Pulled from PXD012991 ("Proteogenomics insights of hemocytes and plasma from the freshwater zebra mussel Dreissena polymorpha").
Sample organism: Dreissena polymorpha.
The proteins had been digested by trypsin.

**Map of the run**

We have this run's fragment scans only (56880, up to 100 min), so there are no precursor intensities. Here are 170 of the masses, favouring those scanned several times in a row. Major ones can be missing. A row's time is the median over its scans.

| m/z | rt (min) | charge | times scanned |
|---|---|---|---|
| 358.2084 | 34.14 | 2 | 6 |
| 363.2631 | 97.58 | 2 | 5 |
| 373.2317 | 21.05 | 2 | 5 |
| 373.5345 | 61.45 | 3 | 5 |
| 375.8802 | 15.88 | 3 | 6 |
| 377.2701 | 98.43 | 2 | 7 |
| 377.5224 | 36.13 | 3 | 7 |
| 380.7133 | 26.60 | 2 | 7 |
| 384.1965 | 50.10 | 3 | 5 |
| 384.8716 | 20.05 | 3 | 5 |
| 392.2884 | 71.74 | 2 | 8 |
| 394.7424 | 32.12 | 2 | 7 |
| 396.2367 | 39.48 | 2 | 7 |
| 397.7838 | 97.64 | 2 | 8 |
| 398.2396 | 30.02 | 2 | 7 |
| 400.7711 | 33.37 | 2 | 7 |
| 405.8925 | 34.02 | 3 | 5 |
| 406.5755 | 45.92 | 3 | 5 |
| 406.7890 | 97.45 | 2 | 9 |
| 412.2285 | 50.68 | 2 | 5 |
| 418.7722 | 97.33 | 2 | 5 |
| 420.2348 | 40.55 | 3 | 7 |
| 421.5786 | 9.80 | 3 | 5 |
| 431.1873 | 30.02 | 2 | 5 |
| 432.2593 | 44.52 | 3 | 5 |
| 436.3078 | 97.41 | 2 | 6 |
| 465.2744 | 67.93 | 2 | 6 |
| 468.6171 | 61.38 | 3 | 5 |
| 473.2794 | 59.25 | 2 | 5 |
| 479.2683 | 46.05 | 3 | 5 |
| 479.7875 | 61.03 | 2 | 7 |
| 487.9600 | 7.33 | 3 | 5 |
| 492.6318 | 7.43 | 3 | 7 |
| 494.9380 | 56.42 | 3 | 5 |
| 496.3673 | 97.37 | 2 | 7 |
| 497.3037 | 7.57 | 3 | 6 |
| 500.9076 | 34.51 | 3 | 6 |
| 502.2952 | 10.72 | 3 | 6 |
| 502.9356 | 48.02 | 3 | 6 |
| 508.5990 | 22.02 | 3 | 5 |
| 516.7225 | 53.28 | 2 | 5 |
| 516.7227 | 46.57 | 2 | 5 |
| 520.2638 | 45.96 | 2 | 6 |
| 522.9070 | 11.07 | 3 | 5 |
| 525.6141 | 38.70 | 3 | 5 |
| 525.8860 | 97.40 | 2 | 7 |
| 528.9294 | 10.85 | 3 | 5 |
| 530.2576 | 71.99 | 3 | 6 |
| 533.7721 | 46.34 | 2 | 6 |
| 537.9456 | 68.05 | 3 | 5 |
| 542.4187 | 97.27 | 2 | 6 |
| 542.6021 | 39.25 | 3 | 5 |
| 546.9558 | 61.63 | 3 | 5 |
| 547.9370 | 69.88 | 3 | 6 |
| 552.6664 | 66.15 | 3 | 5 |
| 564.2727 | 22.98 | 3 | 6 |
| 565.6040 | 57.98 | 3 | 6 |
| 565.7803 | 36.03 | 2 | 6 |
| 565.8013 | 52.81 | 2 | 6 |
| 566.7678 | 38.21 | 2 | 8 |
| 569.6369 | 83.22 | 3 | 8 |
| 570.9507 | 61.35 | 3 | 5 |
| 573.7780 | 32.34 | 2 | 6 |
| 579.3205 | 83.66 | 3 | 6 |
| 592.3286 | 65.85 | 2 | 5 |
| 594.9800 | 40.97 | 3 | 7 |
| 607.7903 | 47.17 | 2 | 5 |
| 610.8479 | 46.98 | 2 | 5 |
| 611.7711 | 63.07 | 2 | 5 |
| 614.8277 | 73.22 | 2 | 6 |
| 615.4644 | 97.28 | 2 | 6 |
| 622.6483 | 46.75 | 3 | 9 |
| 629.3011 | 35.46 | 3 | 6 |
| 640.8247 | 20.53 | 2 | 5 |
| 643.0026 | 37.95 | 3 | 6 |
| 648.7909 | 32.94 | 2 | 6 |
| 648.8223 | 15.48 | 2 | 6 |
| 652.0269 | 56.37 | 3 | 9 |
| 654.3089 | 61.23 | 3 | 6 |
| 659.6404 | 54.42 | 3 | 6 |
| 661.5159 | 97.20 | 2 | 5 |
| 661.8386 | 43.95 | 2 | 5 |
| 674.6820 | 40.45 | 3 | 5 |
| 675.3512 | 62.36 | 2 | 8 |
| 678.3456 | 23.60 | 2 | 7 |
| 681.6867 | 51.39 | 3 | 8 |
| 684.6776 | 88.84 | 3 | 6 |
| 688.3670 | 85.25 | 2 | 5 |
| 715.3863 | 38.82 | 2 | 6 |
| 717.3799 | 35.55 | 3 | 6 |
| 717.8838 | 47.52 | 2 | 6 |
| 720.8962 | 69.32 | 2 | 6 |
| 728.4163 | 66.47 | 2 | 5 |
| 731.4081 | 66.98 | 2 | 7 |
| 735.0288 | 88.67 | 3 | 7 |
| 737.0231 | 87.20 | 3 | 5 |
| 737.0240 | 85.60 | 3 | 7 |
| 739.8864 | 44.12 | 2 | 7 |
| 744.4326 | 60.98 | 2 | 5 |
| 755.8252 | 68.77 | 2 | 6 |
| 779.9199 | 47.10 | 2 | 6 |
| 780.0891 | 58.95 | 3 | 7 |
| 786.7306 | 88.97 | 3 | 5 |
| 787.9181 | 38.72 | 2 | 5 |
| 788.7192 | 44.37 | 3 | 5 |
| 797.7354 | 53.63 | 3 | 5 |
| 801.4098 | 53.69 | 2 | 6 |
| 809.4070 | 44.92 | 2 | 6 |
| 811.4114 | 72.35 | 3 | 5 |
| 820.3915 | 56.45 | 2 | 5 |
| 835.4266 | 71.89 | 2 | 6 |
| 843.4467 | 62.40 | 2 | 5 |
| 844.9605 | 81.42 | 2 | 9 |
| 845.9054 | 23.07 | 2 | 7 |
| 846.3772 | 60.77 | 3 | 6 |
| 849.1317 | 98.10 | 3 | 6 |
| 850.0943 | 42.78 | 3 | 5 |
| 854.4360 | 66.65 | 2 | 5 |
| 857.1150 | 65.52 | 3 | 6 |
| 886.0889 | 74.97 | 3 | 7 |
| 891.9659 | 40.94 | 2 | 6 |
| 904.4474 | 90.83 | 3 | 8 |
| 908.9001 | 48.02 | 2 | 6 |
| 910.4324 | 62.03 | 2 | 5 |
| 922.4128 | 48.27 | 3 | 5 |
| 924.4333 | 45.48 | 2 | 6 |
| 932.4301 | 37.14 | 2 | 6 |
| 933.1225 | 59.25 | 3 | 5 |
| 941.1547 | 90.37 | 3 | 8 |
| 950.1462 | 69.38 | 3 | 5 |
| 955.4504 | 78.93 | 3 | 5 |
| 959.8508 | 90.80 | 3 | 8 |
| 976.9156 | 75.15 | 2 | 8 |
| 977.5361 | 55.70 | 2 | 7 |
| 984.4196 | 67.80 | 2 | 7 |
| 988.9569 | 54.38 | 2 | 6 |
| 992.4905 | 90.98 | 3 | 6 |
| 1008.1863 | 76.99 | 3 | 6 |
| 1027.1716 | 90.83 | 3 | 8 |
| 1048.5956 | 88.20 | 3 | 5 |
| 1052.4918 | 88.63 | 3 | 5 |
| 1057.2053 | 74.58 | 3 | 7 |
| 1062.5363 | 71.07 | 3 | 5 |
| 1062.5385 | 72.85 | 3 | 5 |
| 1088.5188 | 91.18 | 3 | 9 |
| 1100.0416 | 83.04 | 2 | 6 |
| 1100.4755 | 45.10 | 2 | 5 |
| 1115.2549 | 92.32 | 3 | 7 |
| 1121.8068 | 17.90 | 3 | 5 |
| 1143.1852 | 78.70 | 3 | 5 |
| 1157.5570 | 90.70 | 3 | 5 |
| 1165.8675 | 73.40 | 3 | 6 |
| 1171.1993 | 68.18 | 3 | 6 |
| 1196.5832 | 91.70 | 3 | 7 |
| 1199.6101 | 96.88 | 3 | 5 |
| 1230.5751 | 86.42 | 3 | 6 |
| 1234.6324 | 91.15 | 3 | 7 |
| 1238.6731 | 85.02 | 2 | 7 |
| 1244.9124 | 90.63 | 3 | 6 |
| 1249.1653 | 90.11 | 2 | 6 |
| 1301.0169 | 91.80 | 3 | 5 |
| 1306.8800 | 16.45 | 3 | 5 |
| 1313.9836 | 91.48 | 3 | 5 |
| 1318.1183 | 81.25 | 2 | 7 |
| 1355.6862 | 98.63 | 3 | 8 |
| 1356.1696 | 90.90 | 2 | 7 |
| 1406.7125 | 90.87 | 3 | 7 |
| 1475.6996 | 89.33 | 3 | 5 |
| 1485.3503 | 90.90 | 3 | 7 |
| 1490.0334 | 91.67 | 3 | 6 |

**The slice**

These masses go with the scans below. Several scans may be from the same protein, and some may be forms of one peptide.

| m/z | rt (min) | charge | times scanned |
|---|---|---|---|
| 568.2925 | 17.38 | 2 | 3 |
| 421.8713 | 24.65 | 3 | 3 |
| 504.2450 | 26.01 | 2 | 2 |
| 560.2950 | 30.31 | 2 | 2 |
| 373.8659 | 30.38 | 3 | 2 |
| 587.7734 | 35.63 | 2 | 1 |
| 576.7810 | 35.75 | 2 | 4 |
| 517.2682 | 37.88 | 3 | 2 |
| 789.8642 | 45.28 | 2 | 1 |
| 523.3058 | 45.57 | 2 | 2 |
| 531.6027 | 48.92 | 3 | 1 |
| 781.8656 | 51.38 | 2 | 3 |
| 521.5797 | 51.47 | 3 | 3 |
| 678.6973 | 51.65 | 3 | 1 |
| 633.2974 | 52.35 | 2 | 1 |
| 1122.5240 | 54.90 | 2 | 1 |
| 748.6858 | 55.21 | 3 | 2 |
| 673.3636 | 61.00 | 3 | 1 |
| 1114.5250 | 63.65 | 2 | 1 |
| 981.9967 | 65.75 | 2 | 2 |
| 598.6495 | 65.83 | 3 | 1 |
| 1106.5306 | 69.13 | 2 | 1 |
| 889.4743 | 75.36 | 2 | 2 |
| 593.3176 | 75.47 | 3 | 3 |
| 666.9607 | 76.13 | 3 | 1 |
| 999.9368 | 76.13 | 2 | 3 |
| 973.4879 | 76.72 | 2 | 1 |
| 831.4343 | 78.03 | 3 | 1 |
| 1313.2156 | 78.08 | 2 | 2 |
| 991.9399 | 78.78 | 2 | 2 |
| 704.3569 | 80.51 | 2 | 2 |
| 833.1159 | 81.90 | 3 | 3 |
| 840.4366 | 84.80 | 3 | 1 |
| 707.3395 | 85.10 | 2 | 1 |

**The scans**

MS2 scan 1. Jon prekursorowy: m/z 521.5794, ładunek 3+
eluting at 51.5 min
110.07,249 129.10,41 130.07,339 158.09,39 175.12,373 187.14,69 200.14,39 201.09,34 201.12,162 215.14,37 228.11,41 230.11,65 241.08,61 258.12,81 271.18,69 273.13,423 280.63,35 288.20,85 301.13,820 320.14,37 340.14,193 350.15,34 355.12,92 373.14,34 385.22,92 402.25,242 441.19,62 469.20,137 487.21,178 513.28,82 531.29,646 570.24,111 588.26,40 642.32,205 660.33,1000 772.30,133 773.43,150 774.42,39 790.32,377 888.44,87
Leading candidate: HYWTSDIEENIR, 0.99
Assignments: 110.07 immonium H, 158.09 y1-NH3, 175.12 y1, 271.18 y2-NH3, 273.13 a2, 288.20 y2, 301.13 b2, 350.15 internal-YW, 355.12 internal-EEN-H2O, 373.14 internal-EEN, 385.22 y3-NH3, 402.25 y3, 469.20 b3-H2O, 487.21 b3, 513.28 y4-H2O, 531.29 y4, 570.24 b4-H2O, 588.26 b4, 642.32 y5-H2O, 660.33 y5, 772.30 b6-H2O, 790.32 b6, 888.44 y7

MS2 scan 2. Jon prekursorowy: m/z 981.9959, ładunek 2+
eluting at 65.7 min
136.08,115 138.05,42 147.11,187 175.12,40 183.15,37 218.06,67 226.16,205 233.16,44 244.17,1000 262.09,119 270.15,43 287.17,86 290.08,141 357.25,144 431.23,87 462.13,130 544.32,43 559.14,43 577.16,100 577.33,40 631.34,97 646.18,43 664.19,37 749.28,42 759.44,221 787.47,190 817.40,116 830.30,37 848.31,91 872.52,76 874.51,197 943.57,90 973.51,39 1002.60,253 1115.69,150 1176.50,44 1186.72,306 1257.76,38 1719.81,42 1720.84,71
Leading candidate: C[Carbamidomethyl]EGDDSIAIKSPIGYLPK, 0.99
Assignments: 136.08 immonium Y, 147.11 y1, 226.16 y2-H2O, 244.17 y2, 262.09 a2, 290.08 b2, 357.25 y3, 431.23 internal-PIGY, 462.13 b4, 544.32 internal-PIGYL, 559.14 b5-H2O, 577.16 b5, 577.33 y5, 646.18 b6-H2O, 664.19 b6, 787.47 y7, 830.30 b8-H2O, 848.31 b8, 874.51 y8, 1002.60 y9, 1115.69 y10, 1186.72 y11, 1719.81 b16

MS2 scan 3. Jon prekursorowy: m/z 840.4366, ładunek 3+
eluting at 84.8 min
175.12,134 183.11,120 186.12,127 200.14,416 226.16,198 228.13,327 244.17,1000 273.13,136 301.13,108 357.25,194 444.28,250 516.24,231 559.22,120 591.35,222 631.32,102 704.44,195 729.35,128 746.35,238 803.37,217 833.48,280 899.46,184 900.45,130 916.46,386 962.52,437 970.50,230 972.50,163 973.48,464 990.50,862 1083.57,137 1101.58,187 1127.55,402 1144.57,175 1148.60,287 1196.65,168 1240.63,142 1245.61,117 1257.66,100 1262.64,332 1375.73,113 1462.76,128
Leading candidate: KGSINMDGLGK[Carbamyl]INWEELFSLPK, 0.90
Assignments: 186.12 b2, 200.14 internal-IN-CO, 226.16 y2-H2O, 228.13 internal-IN, 244.17 y2, 273.13 internal-NW-CO, 301.13 internal-NW, 357.25 y3, 444.28 y4, 559.22 internal-NWEE, 591.35 y5, 631.32 b6, 704.44 y6, 746.35 b7, 803.37 b8, 833.48 y7, 916.46 b9, 962.52 y8, 973.48 b10, 1127.55 b11-NH3, 1144.57 b11, 1148.60 y9, 1240.63 b12-NH3, 1245.61 y10-NH3, 1257.66 b12, 1262.64 y10, 1375.73 y11

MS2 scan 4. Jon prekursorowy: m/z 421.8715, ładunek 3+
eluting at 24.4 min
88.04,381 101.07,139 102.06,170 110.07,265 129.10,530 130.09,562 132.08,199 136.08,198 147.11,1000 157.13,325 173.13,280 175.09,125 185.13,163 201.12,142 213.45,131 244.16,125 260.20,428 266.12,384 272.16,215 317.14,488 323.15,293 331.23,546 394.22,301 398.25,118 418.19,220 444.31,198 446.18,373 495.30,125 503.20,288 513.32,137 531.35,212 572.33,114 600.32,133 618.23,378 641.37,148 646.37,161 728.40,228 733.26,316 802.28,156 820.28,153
Leading candidate: RC[Carbamidomethyl]EGDDSIAIK, 0.99
Assignments: 88.04 immonium D, 102.06 immonium E, 129.10 y1-H2O, 130.09 y1-NH3, 147.11 y1, 157.13 internal-IA-CO, 173.13 internal-SI-CO, 185.13 internal-IA, 201.12 internal-SI, 260.20 y2, 317.14 b2, 331.23 y3, 418.19 a3, 444.31 y4, 446.18 b3, 503.20 b4, 531.35 y5, 618.23 b5, 646.37 y6, 733.26 b6, 802.28 b7-H2O, 820.28 b7

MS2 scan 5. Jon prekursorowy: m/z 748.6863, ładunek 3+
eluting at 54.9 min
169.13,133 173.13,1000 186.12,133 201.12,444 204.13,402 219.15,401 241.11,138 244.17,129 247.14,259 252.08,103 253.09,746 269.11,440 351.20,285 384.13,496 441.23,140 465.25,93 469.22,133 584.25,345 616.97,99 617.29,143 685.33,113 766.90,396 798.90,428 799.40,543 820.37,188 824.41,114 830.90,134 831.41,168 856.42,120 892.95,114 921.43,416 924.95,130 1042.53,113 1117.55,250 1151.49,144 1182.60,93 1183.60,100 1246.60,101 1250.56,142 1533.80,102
Leading candidate: SIMHDPM[Oxidation]AM[Oxidation]RPFLGYNFGK, 0.90
Assignments: 173.13 a2, 186.12 y2-H2O, 201.12 b2, 204.13 y2, 351.20 y3, 384.13 internal-MHD, 465.25 y4, 469.22 b4, 584.25 b5, 685.33 y6, 798.90 y14-CH4SO(2+), 799.40 y14-CH4SO(2+) isotope, 830.90 y14(2+), 831.41 y14(2+) isotope, 1042.53 y9

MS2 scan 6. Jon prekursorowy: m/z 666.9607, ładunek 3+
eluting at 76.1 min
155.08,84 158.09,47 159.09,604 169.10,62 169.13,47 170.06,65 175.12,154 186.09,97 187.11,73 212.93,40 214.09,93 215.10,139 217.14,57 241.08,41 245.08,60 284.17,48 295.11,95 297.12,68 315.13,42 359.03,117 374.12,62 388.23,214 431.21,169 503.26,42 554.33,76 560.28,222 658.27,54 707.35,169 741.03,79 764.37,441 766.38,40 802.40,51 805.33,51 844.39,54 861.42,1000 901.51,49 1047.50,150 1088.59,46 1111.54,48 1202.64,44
Leading candidate: VDEEGQFM[Oxidation]WPGFGDNVR, 0.99
Assignments: 155.08 internal-PG, 158.09 y1-NH3, 159.09 immonium W, 175.12 y1, 186.09 internal-GQ, 187.11 a2, 215.10 b2, 245.08 internal-DE, 295.11 internal-FM[Oxidation], 297.12 internal-EGQ-H2O, 315.13 internal-EGQ, 374.12 internal-DEE, 388.23 y3, 431.21 y8(2+), 503.26 y4, 560.28 y5, 658.27 b6, 707.35 y6, 764.37 y7, 805.33 b7, 844.39 y8-NH3, 861.42 y8, 1047.50 y9

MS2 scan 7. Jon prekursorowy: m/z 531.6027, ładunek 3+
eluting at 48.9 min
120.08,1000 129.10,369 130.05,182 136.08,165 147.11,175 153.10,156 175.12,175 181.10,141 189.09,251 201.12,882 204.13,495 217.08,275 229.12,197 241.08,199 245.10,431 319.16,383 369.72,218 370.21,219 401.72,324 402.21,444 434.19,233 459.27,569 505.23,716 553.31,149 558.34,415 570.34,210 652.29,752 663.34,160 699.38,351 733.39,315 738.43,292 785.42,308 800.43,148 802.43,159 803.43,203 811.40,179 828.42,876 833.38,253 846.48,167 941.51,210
Leading candidate: K[Carbamyl]RIEEELFADDGK, 0.85 / something unlisted, 0.15
Assignments: 120.08 immonium F, 129.10 y1-H2O, 147.11 y1, 204.13 y2, 319.16 y3, 434.19 y4, 505.23 y5, 553.31 b4-NH3, 570.34 b4, 652.29 y6, 699.38 b5, 800.43 a6, 811.40 b6-NH3, 828.42 b6, 941.51 b7

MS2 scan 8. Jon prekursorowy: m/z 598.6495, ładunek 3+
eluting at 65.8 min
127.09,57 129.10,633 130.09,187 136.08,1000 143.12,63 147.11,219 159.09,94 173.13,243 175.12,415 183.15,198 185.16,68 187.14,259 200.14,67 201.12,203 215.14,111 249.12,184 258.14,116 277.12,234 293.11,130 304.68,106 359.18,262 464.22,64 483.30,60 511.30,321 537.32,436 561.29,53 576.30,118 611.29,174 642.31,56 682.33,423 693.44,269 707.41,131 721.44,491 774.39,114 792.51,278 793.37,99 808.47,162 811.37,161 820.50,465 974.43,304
Leading candidate: RPTGVPLVYEAFSW[Oxidation]R, 0.75 / something unlisted, 0.25
Assignments: 136.08 immonium Y, 159.09 immonium W, 175.12 y1, 258.14 internal-TGV, 293.11 internal-YE, 304.68 b6(2+), 359.18 y2-H2O, 464.22 y3, 483.30 a5, 511.30 b5, 611.29 y4, 682.33 y5, 693.44 a7, 721.44 b7, 792.51 a8, 793.37 y6-H2O, 811.37 y6, 820.50 b8, 974.43 y7

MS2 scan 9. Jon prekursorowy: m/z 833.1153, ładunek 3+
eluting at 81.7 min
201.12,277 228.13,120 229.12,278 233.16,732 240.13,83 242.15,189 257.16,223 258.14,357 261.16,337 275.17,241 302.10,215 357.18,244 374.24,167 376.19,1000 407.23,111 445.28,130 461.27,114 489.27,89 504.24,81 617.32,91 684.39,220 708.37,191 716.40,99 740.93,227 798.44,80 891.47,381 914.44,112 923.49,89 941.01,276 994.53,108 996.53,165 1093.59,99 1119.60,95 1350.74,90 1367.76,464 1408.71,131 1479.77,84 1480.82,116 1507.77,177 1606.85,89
Leading candidate: FLDLQVGEDLPQAIRDELAVQK, 0.99
Assignments: 201.12 internal-LD-CO, 228.13 internal-QV, 229.12 internal-LD, 233.16 a2, 242.15 internal-LQ, 257.16 y2-H2O, 258.14 y2-NH3, 261.16 b2, 275.17 y2, 302.10 internal-GED, 357.18 internal-DLQ, 374.24 y3, 376.19 b3, 445.28 y4, 461.27 a4, 489.27 b4, 617.32 b5, 684.39 y12(2+), 716.40 b6, 740.93 y13(2+), 798.44 y14(2+), 891.47 y16(2+), 941.01 y17(2+), 996.53 y18-NH3(2+), 1350.74 y12-NH3, 1367.76 y12, 1408.71 b13-H2O

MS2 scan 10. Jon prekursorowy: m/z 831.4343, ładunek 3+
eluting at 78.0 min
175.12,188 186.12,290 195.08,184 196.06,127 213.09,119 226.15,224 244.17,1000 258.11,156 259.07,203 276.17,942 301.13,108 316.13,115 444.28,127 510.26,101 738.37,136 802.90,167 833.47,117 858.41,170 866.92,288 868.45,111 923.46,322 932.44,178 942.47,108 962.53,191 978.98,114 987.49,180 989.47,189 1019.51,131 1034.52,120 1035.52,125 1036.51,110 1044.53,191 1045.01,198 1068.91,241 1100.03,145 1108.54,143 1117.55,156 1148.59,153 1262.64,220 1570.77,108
Relative to scan 3, the neutral mass is about 27.01 Da lighter. The peaks in common include scan 3's b2, y2, y4, y7, y8, y9 and y10. Moved by the same mass: scan 3's b11 to 1117.55.
Leading candidate: KGSINM[Oxidation]DGLGKINWEELFSLPK, 0.90
Assignments: 186.12 b2, 226.15 y2-H2O, 244.17 y2, 444.28 y4, 833.47 y7, 868.45 b9-CH4SO, 932.44 b9, 942.47 b17-H2O(2+), 962.53 y8, 989.47 b10, 1045.01 y18-H2O(2+), 1117.55 b11, 1148.59 y9, 1262.64 y10

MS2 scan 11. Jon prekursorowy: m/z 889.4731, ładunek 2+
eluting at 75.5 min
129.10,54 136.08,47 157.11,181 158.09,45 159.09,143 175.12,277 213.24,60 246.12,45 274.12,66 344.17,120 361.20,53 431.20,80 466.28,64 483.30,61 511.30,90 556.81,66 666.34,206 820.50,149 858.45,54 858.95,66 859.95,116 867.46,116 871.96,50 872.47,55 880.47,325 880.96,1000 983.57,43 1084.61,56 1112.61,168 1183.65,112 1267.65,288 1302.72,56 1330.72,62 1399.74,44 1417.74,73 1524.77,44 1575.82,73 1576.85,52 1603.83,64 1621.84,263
Leading candidate: RPTGVPLVYEAFSWR, 0.99
Assignments: 136.08 immonium Y, 157.11 y1-H2O, 158.09 y1-NH3, 159.09 immonium W, 175.12 y1, 246.12 internal-SW-CO, 274.12 internal-SW, 344.17 y2-NH3, 361.20 y2, 431.20 y3-NH3, 483.30 a5, 511.30 b5, 556.81 b10(2+), 666.34 y5, 820.50 b8, 880.47 parent-H2O(2+), 880.96 parent-NH3(2+), 983.57 b9, 1084.61 a10, 1112.61 b10, 1183.65 b11, 1267.65 y10, 1302.72 a12, 1330.72 b12, 1399.74 b13-H2O, 1417.74 b13, 1603.83 b14, 1621.84 y14

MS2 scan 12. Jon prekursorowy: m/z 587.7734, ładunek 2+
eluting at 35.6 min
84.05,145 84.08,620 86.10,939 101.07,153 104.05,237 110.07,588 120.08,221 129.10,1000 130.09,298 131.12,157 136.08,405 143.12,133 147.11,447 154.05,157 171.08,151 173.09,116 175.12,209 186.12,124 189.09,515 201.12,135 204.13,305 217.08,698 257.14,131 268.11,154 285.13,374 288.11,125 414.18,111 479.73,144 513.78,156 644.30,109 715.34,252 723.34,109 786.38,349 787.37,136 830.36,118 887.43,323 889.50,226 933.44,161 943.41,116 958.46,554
Leading candidate: SEATAAAEFAGK, carrying a sodium ion in place of a proton (+21.982 Da) at an undetermined site, 0.90
Assignments: 84.05 immonium E-H2O, 84.08 immonium K-NH3, 120.08 immonium F, 129.10 y1-H2O, 130.09 y1-NH3, 147.11 y1, 186.12 y2-H2O, 189.09 a2, 204.13 y2, 217.08 b2, 479.73 y10(2+), 644.30 y6, 715.34 y7, 786.38 y8, 887.43 y9, 958.46 y10

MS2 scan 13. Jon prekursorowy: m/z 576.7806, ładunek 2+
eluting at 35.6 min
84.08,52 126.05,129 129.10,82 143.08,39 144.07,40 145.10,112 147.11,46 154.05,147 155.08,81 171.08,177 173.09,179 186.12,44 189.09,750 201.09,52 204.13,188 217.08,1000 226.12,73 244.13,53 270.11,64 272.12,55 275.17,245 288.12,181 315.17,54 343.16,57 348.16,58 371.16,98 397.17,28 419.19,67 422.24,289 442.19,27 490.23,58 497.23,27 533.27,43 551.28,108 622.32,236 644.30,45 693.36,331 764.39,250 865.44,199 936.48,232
Compared with scan 12, this peptide measures about 21.99 Da lighter. The peaks in common include that scan's b2, y1 and y2. Moved by the same mass: scan 12's y6 to 622.32, y7 to 693.36, y8 to 764.39, y9 to 865.44, y10 to 936.48.
Leading candidate: SEATAAAEFAGK, 0.99
Assignments: 84.08 immonium K-NH3, 129.10 y1-H2O, 143.08 internal-AA, 145.10 internal-AT-CO, 147.11 y1, 155.08 internal-AT-H2O, 173.09 internal-AT, 186.12 y2-H2O, 189.09 a2, 201.09 internal-EA, 204.13 y2, 217.08 b2, 226.12 internal-ATA-H2O, 244.13 internal-ATA, 270.11 b3-H2O, 272.12 internal-AAE, 275.17 y3, 288.12 b3, 315.17 internal-ATAA, 343.16 internal-AAAE, 348.16 internal-AEF, 371.16 b4-H2O, 419.19 internal-AAEF, 422.24 y4, 442.19 b5-H2O, 533.27 y11(2+), 551.28 y5, 622.32 y6, 693.36 y7, 764.39 y8, 865.44 y9, 936.48 y10

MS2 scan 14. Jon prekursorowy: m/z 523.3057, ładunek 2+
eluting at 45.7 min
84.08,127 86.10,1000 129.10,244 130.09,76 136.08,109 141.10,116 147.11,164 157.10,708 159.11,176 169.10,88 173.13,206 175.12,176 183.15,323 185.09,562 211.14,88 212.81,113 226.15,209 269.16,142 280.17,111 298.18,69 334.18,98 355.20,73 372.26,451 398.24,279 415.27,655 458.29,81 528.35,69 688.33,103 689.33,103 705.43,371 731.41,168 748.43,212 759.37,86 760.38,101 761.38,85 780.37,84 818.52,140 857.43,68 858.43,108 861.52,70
Leading candidate: SPIGYLPK[Carbamyl]K, 0.90
Assignments: 84.08 immonium K-NH3, 86.10 immonium L/I, 129.10 y1-H2O, 130.09 y1-NH3, 136.08 immonium Y, 147.11 y1, 157.10 a2, 183.15 internal-PI-CO, 185.09 b2, 211.14 internal-PI, 269.16 internal-PK[Carbamyl], 280.17 b3-H2O, 298.18 b3, 334.18 internal-IGY, 355.20 b4, 398.24 y3-NH3, 415.27 y3, 528.35 y4, 731.41 y6-NH3, 748.43 y6, 861.52 y7

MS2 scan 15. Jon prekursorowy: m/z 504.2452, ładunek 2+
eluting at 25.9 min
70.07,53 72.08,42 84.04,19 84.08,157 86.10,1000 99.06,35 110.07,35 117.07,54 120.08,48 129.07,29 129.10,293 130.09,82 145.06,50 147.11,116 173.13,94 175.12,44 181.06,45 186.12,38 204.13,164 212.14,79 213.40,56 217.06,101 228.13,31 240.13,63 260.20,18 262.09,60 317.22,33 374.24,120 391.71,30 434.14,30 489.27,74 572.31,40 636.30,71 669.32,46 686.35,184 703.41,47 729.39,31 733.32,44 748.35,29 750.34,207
Leading candidate: GSINM[Oxidation]DGLGK, 0.99
Assignments: 84.08 immonium K-NH3, 86.10 immonium L/I, 117.07 a2, 129.10 y1-H2O, 130.09 y1-NH3, 145.06 b2, 147.11 y1, 186.12 y2-H2O, 204.13 y2, 228.13 internal-IN, 240.13 b3-H2O, 262.09 internal-NM[Oxidation], 317.22 y3, 374.24 y4, 434.14 internal-NM[Oxidation]DG, 489.27 y5, 572.31 y6-CH4SO, 636.30 y6, 686.35 y7-CH4SO, 733.32 y7-NH3, 750.34 y7

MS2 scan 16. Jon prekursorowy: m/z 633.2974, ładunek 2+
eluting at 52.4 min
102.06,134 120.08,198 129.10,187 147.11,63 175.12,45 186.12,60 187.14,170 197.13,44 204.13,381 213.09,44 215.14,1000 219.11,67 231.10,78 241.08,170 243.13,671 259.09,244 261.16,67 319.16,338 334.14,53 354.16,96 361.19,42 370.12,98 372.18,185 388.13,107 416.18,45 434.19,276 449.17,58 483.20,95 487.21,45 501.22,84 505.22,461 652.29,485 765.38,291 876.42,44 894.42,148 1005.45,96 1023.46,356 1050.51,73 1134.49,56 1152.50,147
Against scan 7, this peptide measures about 327.21 Da lighter. The peaks in common include that scan's y1, y2, y3, y4, y5 and y6. Shifted by that mass: that scan's b4 to 243.13 (b2 here), b5 to 372.18 (b3 here), b6 to 501.22 (b4 here).
Leading candidate: IEEELFADDGK, 0.99
Assignments: 102.06 immonium E, 120.08 immonium F, 129.10 y1-H2O, 147.11 y1, 186.12 y2-H2O, 204.13 y2, 215.14 a2, 219.11 internal-FA, 231.10 internal-EE-CO, 241.08 internal-EE-H2O, 243.13 b2, 259.09 internal-EE, 261.16 internal-LF, 319.16 y3, 334.14 internal-FAD, 354.16 b3-H2O, 370.12 internal-EEE-H2O, 372.18 b3, 388.13 internal-EEE, 416.18 y4-H2O, 434.19 y4, 449.17 internal-FADD, 483.20 b4-H2O, 487.21 y5-H2O, 501.22 b4, 505.22 y5, 652.29 y6, 765.38 y7, 876.42 y8-H2O, 894.42 y8, 1005.45 y9-H2O, 1023.46 y9, 1134.49 y10-H2O, 1152.50 y10

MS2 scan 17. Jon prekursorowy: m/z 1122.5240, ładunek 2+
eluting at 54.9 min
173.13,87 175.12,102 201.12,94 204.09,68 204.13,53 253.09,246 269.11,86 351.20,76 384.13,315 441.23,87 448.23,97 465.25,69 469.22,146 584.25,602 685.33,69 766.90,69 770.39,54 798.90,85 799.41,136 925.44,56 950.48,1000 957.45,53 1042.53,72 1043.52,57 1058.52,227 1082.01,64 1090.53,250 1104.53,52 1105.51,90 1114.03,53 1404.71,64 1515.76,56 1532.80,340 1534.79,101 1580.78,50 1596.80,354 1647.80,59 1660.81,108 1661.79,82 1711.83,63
Same neutral mass as scan 5, in a different charge state and at about the same time. The peaks in common include that scan's b2, b4, b5, y2, y3, y4, y6 and y9.
Leading candidate: SIMHDPM[Oxidation]AM[Oxidation]RPFLGYNFGK, 0.90
Assignments: 173.13 a2, 201.12 b2, 204.13 y2, 351.20 y3, 384.13 internal-MHD, 465.25 y4, 469.22 b4, 584.25 b5, 685.33 y6, 1042.53 y9, 1090.53 parent-CH4SO(2+), 1596.80 y14-CH4SO, 1711.83 y15-CH4SO

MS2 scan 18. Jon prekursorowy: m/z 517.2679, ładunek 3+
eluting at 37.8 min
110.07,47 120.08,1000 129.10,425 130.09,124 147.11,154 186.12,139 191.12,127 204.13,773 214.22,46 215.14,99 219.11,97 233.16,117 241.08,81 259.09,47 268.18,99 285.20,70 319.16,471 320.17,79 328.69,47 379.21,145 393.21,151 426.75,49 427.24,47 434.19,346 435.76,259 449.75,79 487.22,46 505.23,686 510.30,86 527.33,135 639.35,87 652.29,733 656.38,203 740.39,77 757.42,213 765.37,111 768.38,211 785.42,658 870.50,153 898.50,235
Against scan 7, this peptide measures about 43.00 Da lighter. Recurring here: that scan's y1, y2, y3, y4, y5 and y6. Shifted by that mass: that scan's b4 to 527.33, b5 to 656.38, b6 to 785.42, b7 to 898.50.
Leading candidate: KRIEEELFADDGK, 0.99
Assignments: 120.08 immonium F, 129.10 y1-H2O, 130.09 y1-NH3, 147.11 y1, 186.12 y2-H2O, 191.12 internal-FA-CO, 204.13 y2, 219.11 internal-FA, 241.08 internal-EE-H2O, 259.09 internal-EE, 268.18 b2-NH3, 285.20 b2, 319.16 y3, 320.17 b5-NH3(2+), 328.69 b5(2+), 393.21 b6(2+), 434.19 y4, 449.75 b7(2+), 487.22 y5-H2O, 505.23 y5, 510.30 b4-NH3, 527.33 b4, 639.35 b5-NH3, 652.29 y6, 656.38 b5, 757.42 a6, 765.37 y7, 768.38 b6-NH3, 785.42 b6, 870.50 a7, 898.50 b7

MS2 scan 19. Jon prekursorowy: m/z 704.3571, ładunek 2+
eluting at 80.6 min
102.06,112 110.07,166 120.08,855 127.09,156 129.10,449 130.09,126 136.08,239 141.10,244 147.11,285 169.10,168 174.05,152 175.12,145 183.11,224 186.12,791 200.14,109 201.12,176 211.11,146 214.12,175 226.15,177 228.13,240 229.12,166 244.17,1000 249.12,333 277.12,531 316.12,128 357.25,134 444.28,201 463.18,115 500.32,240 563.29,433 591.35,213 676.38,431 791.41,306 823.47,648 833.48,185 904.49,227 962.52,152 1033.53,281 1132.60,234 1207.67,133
Relative to scan 10, the neutral mass is about 1084.58 Da lighter. Recurring here: that scan's y2, y4, y7 and y8.
Leading candidate: INW[Dioxidation]EELFSLPK, 0.90
Assignments: 102.06 immonium E, 120.08 immonium F, 129.10 y1-H2O, 130.09 y1-NH3, 147.11 y1, 200.14 a2, 211.11 b2-NH3, 226.15 y2-H2O, 228.13 b2, 244.17 y2, 357.25 y3, 444.28 y4, 591.35 y5, 833.48 y7, 962.52 y8

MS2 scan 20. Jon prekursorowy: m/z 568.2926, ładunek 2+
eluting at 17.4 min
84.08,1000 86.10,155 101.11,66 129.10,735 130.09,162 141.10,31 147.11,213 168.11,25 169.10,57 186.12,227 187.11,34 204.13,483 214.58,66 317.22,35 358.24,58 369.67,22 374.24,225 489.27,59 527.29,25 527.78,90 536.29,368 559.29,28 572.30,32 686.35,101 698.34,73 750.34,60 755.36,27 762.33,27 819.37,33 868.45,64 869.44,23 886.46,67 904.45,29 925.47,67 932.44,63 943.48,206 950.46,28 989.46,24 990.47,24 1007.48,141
Compared with scan 15, the neutral mass is about 128.09 Da heavier. Recurring here: scan 15's y1, y2, y3, y4, y5 and y7.
Leading candidate: KGSINM[Oxidation]DGLGK, 0.99
Assignments: 84.08 immonium K-NH3, 86.10 immonium L/I, 101.11 a1, 129.10 y1-H2O, 130.09 y1-NH3, 147.11 y1, 168.11 b2-H2O, 169.10 b2-NH3, 186.12 b2, 187.11 y2-NH3, 204.13 y2, 317.22 y3, 374.24 y4, 489.27 y5, 536.29 parent-CH4SO(2+), 559.29 parent-H2O(2+), 572.30 y6-CH4SO, 698.34 b7-CH4SO, 750.34 y7, 762.33 b7, 819.37 b8, 868.45 b9-CH4SO, 886.46 y9-CH4SO, 904.45 a9, 925.47 b10-CH4SO, 932.44 b9, 943.48 y10-CH4SO, 950.46 y9, 989.46 b10, 990.47 y10-NH3, 1007.48 y10

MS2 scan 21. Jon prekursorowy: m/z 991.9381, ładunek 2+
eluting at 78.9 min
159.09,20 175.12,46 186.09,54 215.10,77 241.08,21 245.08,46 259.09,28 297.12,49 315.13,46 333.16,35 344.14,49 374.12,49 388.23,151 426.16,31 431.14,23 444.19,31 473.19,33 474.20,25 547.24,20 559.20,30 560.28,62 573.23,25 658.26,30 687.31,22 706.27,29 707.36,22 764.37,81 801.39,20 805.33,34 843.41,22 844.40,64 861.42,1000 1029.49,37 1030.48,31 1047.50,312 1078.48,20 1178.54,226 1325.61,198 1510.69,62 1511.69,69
Compared with scan 6, the neutral mass is about 16.00 Da lighter. The peaks in common include scan 6's b6, b7, y1, y3, y5, y7, y8 and y9.
Leading candidate: VDEEGQFMWPGFGDNVR, 0.99
Assignments: 159.09 immonium W, 175.12 y1, 186.09 internal-GQ, 215.10 b2, 241.08 internal-EE-H2O, 245.08 internal-DE, 259.09 internal-EE, 297.12 internal-EGQ-H2O, 315.13 internal-EGQ, 333.16 internal-GQF, 344.14 b3, 374.12 internal-DEE, 388.23 y3, 431.14 internal-DEEG, 473.19 b4, 474.20 internal-PGFGD, 560.28 y5, 658.26 b6, 764.37 y7, 805.33 b7, 843.41 y8-H2O, 844.40 y8-NH3, 861.42 y8, 1029.49 y9-H2O, 1030.48 y9-NH3, 1047.50 y9, 1178.54 y10, 1325.61 y11, 1510.69 y13, 1511.69 y13 isotope

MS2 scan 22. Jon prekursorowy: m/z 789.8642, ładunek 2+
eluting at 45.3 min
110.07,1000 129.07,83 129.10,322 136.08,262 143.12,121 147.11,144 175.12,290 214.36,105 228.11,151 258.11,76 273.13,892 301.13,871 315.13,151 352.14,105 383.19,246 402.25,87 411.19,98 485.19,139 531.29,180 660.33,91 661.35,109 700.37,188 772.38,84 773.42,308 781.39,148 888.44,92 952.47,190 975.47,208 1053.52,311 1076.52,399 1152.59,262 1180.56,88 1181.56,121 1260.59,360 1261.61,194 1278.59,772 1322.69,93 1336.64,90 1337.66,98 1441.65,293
Against scan 1, this peptide measures about 16.00 Da heavier. The peaks in common include that scan's b2, y1, y3, y4, y5 and y7.
Leading candidate: HYW[Oxidation]TSDIEENIR, 0.90
Assignments: 110.07 immonium H, 136.08 immonium Y, 175.12 y1, 273.13 a2, 301.13 b2, 402.25 y3, 485.19 b3-H2O, 531.29 y4, 660.33 y5, 773.42 y6, 888.44 y7, 975.47 y8, 1076.52 y9, 1260.59 y10-H2O, 1278.59 y10, 1441.65 y11

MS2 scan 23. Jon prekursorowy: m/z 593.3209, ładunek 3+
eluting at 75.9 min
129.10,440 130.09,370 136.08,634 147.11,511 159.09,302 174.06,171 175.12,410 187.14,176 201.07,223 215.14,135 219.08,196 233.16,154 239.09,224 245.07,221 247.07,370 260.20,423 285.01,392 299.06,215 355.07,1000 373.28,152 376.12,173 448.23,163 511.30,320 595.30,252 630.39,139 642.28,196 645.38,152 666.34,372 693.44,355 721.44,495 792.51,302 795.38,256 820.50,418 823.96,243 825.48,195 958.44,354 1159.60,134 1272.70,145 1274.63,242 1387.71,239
Same neutral mass as scan 11, at another charge and at about the same time. The peaks in common include scan 11's b5, b8, y1 and y5.
Leading candidate: RPTGVPLVYEAFSWR, 0.99
Assignments: 136.08 immonium Y, 159.09 immonium W, 175.12 y1, 448.23 y3, 511.30 b5, 595.30 y4, 666.34 y5, 693.44 a7, 721.44 b7, 792.51 a8, 795.38 y6, 820.50 b8, 958.44 y7

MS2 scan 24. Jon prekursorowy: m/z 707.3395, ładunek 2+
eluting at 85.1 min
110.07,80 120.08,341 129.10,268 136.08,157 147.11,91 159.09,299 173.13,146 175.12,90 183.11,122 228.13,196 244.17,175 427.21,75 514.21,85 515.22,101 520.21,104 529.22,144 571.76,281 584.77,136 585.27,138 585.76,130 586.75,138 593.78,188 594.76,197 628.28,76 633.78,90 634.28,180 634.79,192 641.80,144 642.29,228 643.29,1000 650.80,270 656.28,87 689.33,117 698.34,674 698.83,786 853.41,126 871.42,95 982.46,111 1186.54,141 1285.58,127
Against scan 19, this peptide measures about 5.96 Da heavier. Shared peaks include scan 19's b2, y1 and y2.
Leading candidate: INWEELFSLPK plus a calcium ion in place of two protons (+37.947 Da), site not determined, 0.90
Assignments: 120.08 immonium F, 129.10 y1-H2O, 147.11 y1, 159.09 immonium W, 228.13 b2, 244.17 y2, 427.21 y7-H2O(2+), 584.77 y9-H2O(2+), 585.27 y9-H2O(2+) isotope, 593.78 y9(2+), 641.80 y10-H2O(2+), 642.29 y10-NH3(2+), 650.80 y10(2+), 698.34 parent-H2O(2+), 698.83 parent-H2O(2+) isotope, 853.41 y7-H2O, 871.42 y7, 982.46 y8-H2O, 1186.54 y9

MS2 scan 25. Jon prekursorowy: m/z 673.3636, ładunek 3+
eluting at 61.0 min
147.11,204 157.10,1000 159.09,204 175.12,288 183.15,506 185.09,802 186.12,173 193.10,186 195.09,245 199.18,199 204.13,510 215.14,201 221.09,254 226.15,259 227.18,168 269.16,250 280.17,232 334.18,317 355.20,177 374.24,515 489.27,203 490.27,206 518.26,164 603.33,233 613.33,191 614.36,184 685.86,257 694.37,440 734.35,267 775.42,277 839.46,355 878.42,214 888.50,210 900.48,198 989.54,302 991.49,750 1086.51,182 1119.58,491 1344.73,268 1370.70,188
Against scan 14, the neutral mass is about 972.47 Da heavier. Shared peaks include scan 14's b2, b4 and y1.
Leading candidate: SPIGYLPK[Carbamyl]KGSINMDGLGK, 0.80 / SPIGYLPKK[Carbamyl]GSINMDGLGK, 0.05
The doubt is over which residue is modified.
Assignments under the best match: 147.11 y1, 157.10 a2, 185.09 b2, 186.12 y2-H2O, 193.10 internal-GY-CO, 204.13 y2, 221.09 internal-GY, 269.16 internal-PK[Carbamyl], 280.17 b3-H2O, 334.18 internal-IGY, 355.20 b4, 374.24 y4, 489.27 y5, 490.27 a5, 518.26 b5, 613.33 b6-H2O, 685.86 y13-NH3(2+), 694.37 y13(2+), 734.35 y7, 991.49 y10, 1119.58 y11, 1370.70 y13-NH3

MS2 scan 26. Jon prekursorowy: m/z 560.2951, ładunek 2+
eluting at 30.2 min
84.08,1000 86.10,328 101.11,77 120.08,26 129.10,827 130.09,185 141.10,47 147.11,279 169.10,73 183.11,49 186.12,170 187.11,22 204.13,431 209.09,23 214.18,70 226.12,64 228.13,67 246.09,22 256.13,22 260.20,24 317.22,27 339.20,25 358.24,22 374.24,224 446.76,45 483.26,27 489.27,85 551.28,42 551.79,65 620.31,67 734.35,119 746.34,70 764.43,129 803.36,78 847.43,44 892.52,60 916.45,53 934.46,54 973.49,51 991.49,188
Compared with scan 20, this peptide measures about 15.99 Da lighter. The peaks in common include scan 20's b2, y1, y2, y3, y4 and y5. Moved by the same mass: scan 20's b7 to 746.34, b8 to 803.36, b9 to 916.45, b10 to 973.49, y7 to 734.35.
Leading candidate: KGSINMDGLGK, 0.99
Assignments: 84.08 immonium K-NH3, 86.10 immonium L/I, 101.11 a1, 129.10 y1-H2O, 130.09 y1-NH3, 147.11 y1, 169.10 b2-NH3, 186.12 b2, 187.11 y2-NH3, 204.13 y2, 228.13 internal-IN, 246.09 internal-NM, 256.13 b3-NH3, 317.22 y3, 374.24 y4, 483.26 b5-NH3, 489.27 y5, 551.28 parent-H2O(2+), 551.79 parent-NH3(2+), 620.31 y6, 734.35 y7, 746.34 b7, 803.36 b8, 847.43 y8, 916.45 b9, 934.46 y9, 973.49 b10, 991.49 y10

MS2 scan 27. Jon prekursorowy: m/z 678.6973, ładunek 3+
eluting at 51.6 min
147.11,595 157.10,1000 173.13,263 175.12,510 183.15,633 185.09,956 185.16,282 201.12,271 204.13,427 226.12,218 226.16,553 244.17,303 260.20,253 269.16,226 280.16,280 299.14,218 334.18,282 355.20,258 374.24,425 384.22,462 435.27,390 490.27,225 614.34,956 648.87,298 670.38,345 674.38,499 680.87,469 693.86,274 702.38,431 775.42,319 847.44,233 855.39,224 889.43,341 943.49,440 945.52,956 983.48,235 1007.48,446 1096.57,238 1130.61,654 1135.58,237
Leading candidate: SPIGYLPK[Carbamyl]KGSINM[Oxidation]DGLGK, 0.30 / something unlisted, 0.70
Assignments: 147.11 y1, 157.10 a2, 185.09 b2, 204.13 y2, 280.16 b3-H2O, 334.18 internal-IGY, 355.20 b4, 374.24 y4, 693.86 y13-NH3(2+), 702.38 y13(2+), 943.49 y10-CH4SO, 1007.48 y10, 1135.58 y11

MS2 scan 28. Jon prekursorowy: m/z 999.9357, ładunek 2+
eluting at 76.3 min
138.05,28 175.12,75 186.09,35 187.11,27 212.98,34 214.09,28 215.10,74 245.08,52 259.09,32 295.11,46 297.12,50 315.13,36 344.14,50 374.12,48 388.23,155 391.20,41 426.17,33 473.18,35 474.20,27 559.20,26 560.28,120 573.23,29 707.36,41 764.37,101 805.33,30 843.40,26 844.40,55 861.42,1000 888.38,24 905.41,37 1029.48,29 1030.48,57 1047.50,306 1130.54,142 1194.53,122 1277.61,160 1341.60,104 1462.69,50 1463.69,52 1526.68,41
The same neutral mass as scan 6, in a different charge state and at about the same time. The peaks in common include scan 6's b2, b7, y1, y3, y5, y7, y8 and y9.
Leading candidate: VDEEGQFM[Oxidation]WPGFGDNVR, 0.99
Assignments: 175.12 y1, 186.09 internal-GQ, 187.11 a2, 215.10 b2, 245.08 internal-DE, 259.09 internal-EE, 295.11 internal-FM[Oxidation], 297.12 internal-EGQ-H2O, 315.13 internal-EGQ, 344.14 b3, 374.12 internal-DEE, 388.23 y3, 473.18 b4, 474.20 internal-PGFGD, 560.28 y5, 764.37 y7, 805.33 b7, 844.40 y8-NH3, 861.42 y8, 1029.48 y9-H2O, 1030.48 y9-NH3, 1047.50 y9, 1130.54 y10-CH4SO, 1194.53 y10, 1277.61 y11-CH4SO, 1341.60 y11, 1462.69 y13-CH4SO, 1463.69 y13-CH4SO isotope, 1526.68 y13

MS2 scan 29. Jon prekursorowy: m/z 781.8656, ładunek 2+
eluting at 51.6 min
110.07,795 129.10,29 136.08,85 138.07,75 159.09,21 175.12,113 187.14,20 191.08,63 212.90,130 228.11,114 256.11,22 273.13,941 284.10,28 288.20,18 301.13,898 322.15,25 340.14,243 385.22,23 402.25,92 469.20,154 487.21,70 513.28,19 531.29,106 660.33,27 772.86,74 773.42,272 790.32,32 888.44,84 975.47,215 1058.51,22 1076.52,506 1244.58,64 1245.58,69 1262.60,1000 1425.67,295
The same neutral mass as scan 1, at another charge and at about the same time. Recurring here: that scan's b3, b6, y1, y2, y3, y4, y5 and y7.
Leading candidate: HYWTSDIEENIR, 0.99
Assignments: 110.07 immonium H, 136.08 immonium Y, 159.09 immonium W, 175.12 y1, 273.13 a2, 288.20 y2, 301.13 b2, 385.22 y3-NH3, 402.25 y3, 469.20 b3-H2O, 487.21 b3, 513.28 y4-H2O, 531.29 y4, 660.33 y5, 772.86 parent-H2O(2+), 773.42 y6, 790.32 b6, 888.44 y7, 975.47 y8, 1058.51 y9-H2O, 1076.52 y9, 1244.58 y10-H2O, 1245.58 y10-NH3, 1262.60 y10, 1425.67 y11

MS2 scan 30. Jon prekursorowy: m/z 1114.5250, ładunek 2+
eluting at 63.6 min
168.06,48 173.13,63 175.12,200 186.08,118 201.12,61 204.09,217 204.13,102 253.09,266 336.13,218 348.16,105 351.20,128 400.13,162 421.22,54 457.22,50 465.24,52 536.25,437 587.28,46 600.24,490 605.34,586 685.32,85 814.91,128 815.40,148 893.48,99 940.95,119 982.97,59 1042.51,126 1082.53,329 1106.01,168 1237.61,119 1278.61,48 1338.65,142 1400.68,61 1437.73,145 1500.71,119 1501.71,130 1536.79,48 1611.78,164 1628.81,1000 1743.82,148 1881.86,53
Compared with scan 17, this peptide measures about 16.00 Da lighter. The peaks in common include that scan's b2, y2, y3, y4 and y6.
Leading candidate: SIM[Oxidation]HDPMAMRPFLGYNFGK, 0.90
Assignments: 173.13 a2, 201.12 b2, 204.13 y2, 253.09 internal-HD, 348.16 b3, 351.20 y3, 400.13 internal-M[Oxidation]HD, 421.22 b4-CH4SO, 465.24 y4, 536.25 b5-CH4SO, 600.24 b5, 685.32 y6, 814.91 y14(2+), 815.40 y14(2+) isotope, 940.95 y16(2+), 1106.01 parent-NH3(2+), 1611.78 y14-NH3, 1628.81 y14, 1743.82 y15

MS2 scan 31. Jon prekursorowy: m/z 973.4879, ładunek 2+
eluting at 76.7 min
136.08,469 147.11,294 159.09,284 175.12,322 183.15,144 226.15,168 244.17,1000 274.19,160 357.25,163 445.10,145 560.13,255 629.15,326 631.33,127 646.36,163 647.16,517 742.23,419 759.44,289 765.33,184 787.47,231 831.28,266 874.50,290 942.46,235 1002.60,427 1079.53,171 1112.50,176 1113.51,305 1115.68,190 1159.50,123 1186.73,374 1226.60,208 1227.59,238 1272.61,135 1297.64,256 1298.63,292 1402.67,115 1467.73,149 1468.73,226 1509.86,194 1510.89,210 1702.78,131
Compared with scan 2, this peptide measures about 17.02 Da lighter. Recurring here: scan 2's y1, y2, y3, y7, y8, y9, y10 and y11. Shifted by that mass: scan 2's b4 to 445.10, b5 to 560.13, b6 to 647.16, b8 to 831.28.
Leading candidate: C[Pyro-carbamidomethyl]EGDDSIAIKSPIGYLPK, 0.70 / something unlisted, 0.30
Assignments: 136.08 immonium Y, 147.11 y1, 226.15 y2-H2O, 244.17 y2, 357.25 y3, 445.10 b4, 560.13 b5, 629.15 b6-H2O, 647.16 b6, 742.23 b7-H2O, 787.47 y7, 831.28 b8, 874.50 y8, 1002.60 y9, 1115.68 y10, 1159.50 b11, 1186.73 y11

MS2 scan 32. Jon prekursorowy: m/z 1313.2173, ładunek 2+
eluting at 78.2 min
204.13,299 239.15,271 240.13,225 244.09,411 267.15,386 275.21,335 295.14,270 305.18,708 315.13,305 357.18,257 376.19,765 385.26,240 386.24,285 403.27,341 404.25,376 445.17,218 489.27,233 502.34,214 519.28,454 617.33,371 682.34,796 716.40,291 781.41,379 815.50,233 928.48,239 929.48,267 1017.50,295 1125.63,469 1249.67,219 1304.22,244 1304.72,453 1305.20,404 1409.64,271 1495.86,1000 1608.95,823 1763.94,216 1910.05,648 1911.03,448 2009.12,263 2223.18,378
Against scan 9, the neutral mass is about 128.10 Da heavier. Shared peaks include scan 9's b3, b4, b5 and b6. Shifted by that mass: that scan's y2 to 403.27 (y3 here), y3 to 502.34 (y4 here), y12 to 1495.86 (y13 here).
Leading candidate: FLDLQVGEDLPQAIRDELAVQKK, 0.90
Assignments: 275.21 y2, 357.18 internal-DLQ, 376.19 b3, 385.26 y3-H2O, 386.24 y3-NH3, 403.27 y3, 489.27 b4, 502.34 y4, 617.33 b5, 716.40 b6, 815.50 y7, 1017.50 b9, 1125.63 y20(2+), 1304.22 parent-H2O(2+), 1304.72 parent-H2O(2+) isotope, 1495.86 y13, 1608.95 y14, 1910.05 y17, 2009.12 y18, 2223.18 b20

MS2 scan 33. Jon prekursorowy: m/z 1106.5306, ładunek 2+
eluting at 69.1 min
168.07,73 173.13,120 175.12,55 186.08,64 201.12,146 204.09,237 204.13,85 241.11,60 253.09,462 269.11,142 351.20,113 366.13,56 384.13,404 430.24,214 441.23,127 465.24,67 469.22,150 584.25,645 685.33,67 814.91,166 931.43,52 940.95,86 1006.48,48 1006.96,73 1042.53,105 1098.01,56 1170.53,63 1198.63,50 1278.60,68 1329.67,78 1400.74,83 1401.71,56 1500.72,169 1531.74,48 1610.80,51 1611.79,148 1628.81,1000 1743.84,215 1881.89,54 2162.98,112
Relative to scan 30, this peptide measures about 15.99 Da lighter. The peaks in common include scan 30's y2, y3, y4, y6, y14, y14(2+), y15 and y16(2+). Moved by the same mass: scan 30's b5 to 584.25.
Leading candidate: SIMHDPMAMRPFLGYNFGK, 0.99
Assignments: 173.13 a2, 201.12 b2, 204.13 y2, 241.11 internal-MH-CO, 253.09 internal-HD, 269.11 internal-MH, 351.20 y3, 384.13 internal-MHD, 441.23 a4, 465.24 y4, 469.22 b4, 584.25 b5, 685.33 y6, 814.91 y14(2+), 931.43 b16(2+), 940.95 y16(2+), 1006.48 y17(2+), 1042.53 y9, 1098.01 parent-NH3(2+), 1170.53 b10, 1198.63 y10, 1329.67 y11, 1400.74 y12, 1531.74 y13, 1611.79 y14-NH3, 1628.81 y14, 1743.84 y15

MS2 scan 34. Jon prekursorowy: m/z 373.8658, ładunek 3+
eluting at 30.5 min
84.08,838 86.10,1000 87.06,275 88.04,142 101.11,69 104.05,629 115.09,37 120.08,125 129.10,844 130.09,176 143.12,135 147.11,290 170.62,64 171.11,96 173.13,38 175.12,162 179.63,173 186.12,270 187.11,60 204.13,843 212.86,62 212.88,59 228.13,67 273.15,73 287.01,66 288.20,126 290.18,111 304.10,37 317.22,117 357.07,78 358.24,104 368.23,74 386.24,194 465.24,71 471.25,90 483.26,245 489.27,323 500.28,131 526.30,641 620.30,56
The same neutral mass as scan 26, in a different charge state and at about the same time. Recurring here: scan 26's b2, y1, y2, y3 and y5.
Leading candidate: KGSINMDGLGK, 0.99
Assignments: 84.08 immonium K-NH3, 86.10 immonium L/I, 87.06 immonium N, 88.04 immonium D, 101.11 a1, 104.05 immonium M, 129.10 y1-H2O, 130.09 y1-NH3, 143.12 internal-GL-CO, 147.11 y1, 171.11 internal-GL, 186.12 b2, 187.11 y2-NH3, 204.13 y2, 228.13 internal-IN, 273.15 b3, 304.10 internal-MDG, 317.22 y3, 358.24 a4, 368.23 b4-H2O, 386.24 b4, 471.25 y5-H2O, 483.26 b5-NH3, 489.27 y5, 500.28 b5

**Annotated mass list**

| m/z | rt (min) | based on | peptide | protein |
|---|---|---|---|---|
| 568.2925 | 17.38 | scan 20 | KGSINM[Oxidation]DGLGK | phosphoenolpyruvate carboxykinase (GTP) (A0A9D4E6I1) |
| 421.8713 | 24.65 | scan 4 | RC[Carbamidomethyl]EGDDSIAIK | phosphoenolpyruvate carboxykinase (GTP) (A0A9D4E6I1) |
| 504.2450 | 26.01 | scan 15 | GSINM[Oxidation]DGLGK | phosphoenolpyruvate carboxykinase (GTP) (A0A9D4E6I1) |
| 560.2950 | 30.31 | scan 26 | KGSINMDGLGK | phosphoenolpyruvate carboxykinase (GTP) (A0A9D4E6I1) |
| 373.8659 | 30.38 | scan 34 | KGSINMDGLGK | phosphoenolpyruvate carboxykinase (GTP) (A0A9D4E6I1) |
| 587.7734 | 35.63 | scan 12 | SEATAAAEFAGK, carrying a sodium ion in place of a proton (+21.982 Da) at an undetermined site | phosphoenolpyruvate carboxykinase (GTP) (A0A9D4E6I1) |
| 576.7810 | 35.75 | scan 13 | SEATAAAEFAGK | phosphoenolpyruvate carboxykinase (GTP) (A0A9D4E6I1) |
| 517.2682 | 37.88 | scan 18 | KRIEEELFADDGK | phosphoenolpyruvate carboxykinase (GTP) (A0A9D4E6I1) |
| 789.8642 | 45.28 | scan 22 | HYW[Oxidation]TSDIEENIR | phosphoenolpyruvate carboxykinase (GTP) (A0A9D4E6I1) |
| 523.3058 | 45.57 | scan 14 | SPIGYLPK[Carbamyl]K | phosphoenolpyruvate carboxykinase (GTP) (A0A9D4E6I1) |
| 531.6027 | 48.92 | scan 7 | K[Carbamyl]RIEEELFADDGK | phosphoenolpyruvate carboxykinase (GTP) (A0A9D4E6I1) |
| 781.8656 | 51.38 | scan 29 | HYWTSDIEENIR | phosphoenolpyruvate carboxykinase (GTP) (A0A9D4E6I1) |
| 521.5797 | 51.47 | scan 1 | HYWTSDIEENIR | phosphoenolpyruvate carboxykinase (GTP) (A0A9D4E6I1) |
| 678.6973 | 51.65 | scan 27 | SPIGYLPK[Carbamyl]KGSINM[Oxidation]DGLGK (only a guess) | phosphoenolpyruvate carboxykinase (GTP) (A0A9D4E6I1), if the peptide is right |
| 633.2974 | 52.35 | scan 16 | IEEELFADDGK | phosphoenolpyruvate carboxykinase (GTP) (A0A9D4E6I1) |
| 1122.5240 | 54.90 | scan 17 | SIMHDPM[Oxidation]AM[Oxidation]RPFLGYNFGK | phosphoenolpyruvate carboxykinase (GTP) (A0A9D4E6I1) |
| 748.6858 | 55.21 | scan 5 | SIMHDPM[Oxidation]AM[Oxidation]RPFLGYNFGK | phosphoenolpyruvate carboxykinase (GTP) (A0A9D4E6I1) |
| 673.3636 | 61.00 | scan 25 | SPIGYLPK[Carbamyl]KGSINMDGLGK (site uncertain) | phosphoenolpyruvate carboxykinase (GTP) (A0A9D4E6I1) |
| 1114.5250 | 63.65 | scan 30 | SIM[Oxidation]HDPMAMRPFLGYNFGK | phosphoenolpyruvate carboxykinase (GTP) (A0A9D4E6I1) |
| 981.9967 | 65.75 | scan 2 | C[Carbamidomethyl]EGDDSIAIKSPIGYLPK | phosphoenolpyruvate carboxykinase (GTP) (A0A9D4E6I1) |
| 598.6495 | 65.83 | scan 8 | RPTGVPLVYEAFSW[Oxidation]R (uncertain) | phosphoenolpyruvate carboxykinase (GTP) (A0A9D4E6I1), if the peptide is right |
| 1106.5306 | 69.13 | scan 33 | SIMHDPMAMRPFLGYNFGK | phosphoenolpyruvate carboxykinase (GTP) (A0A9D4E6I1) |
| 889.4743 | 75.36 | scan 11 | RPTGVPLVYEAFSWR | phosphoenolpyruvate carboxykinase (GTP) (A0A9D4E6I1) |
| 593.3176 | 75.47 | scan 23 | RPTGVPLVYEAFSWR | phosphoenolpyruvate carboxykinase (GTP) (A0A9D4E6I1) |
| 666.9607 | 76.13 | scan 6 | VDEEGQFM[Oxidation]WPGFGDNVR | phosphoenolpyruvate carboxykinase (GTP) (A0A9D4E6I1) |
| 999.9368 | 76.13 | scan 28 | VDEEGQFM[Oxidation]WPGFGDNVR | phosphoenolpyruvate carboxykinase (GTP) (A0A9D4E6I1) |
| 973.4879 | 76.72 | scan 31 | C[Pyro-carbamidomethyl]EGDDSIAIKSPIGYLPK (uncertain) | phosphoenolpyruvate carboxykinase (GTP) (A0A9D4E6I1), if the peptide is right |
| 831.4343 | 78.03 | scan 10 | KGSINM[Oxidation]DGLGKINWEELFSLPK | phosphoenolpyruvate carboxykinase (GTP) (A0A9D4E6I1) |
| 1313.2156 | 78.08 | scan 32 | FLDLQVGEDLPQAIRDELAVQKK | phosphoenolpyruvate carboxykinase (GTP) (A0A9D4E6I1) |
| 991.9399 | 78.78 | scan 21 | VDEEGQFMWPGFGDNVR | phosphoenolpyruvate carboxykinase (GTP) (A0A9D4E6I1) |
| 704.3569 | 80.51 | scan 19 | INW[Dioxidation]EELFSLPK | phosphoenolpyruvate carboxykinase (GTP) (A0A9D4E6I1) |
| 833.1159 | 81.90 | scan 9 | FLDLQVGEDLPQAIRDELAVQK | phosphoenolpyruvate carboxykinase (GTP) (A0A9D4E6I1) |
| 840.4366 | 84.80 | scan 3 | KGSINMDGLGK[Carbamyl]INWEELFSLPK | phosphoenolpyruvate carboxykinase (GTP) (A0A9D4E6I1) |
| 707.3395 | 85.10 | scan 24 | INWEELFSLPK plus a calcium ion in place of two protons (+37.947 Da), site not determined | phosphoenolpyruvate carboxykinase (GTP) (A0A9D4E6I1) |

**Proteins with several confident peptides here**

- Scans 1, 2, 3, 4, 5, 6, 7, 9, 10, 11, 12, 13, 14, 15, 16, 17, 18, 19, 20, 21, 22, 23, 24, 25, 26, 28, 29, 30, 32, 33 and 34: 17 peptides of phosphoenolpyruvate carboxykinase (GTP) (DPMN_174514, A0A9D4E6I1). These scans cover residues 458-472, 483-513, 539-555 and 563-650 of its 650 residues. Scans 8, 27 and 31 may belong here too.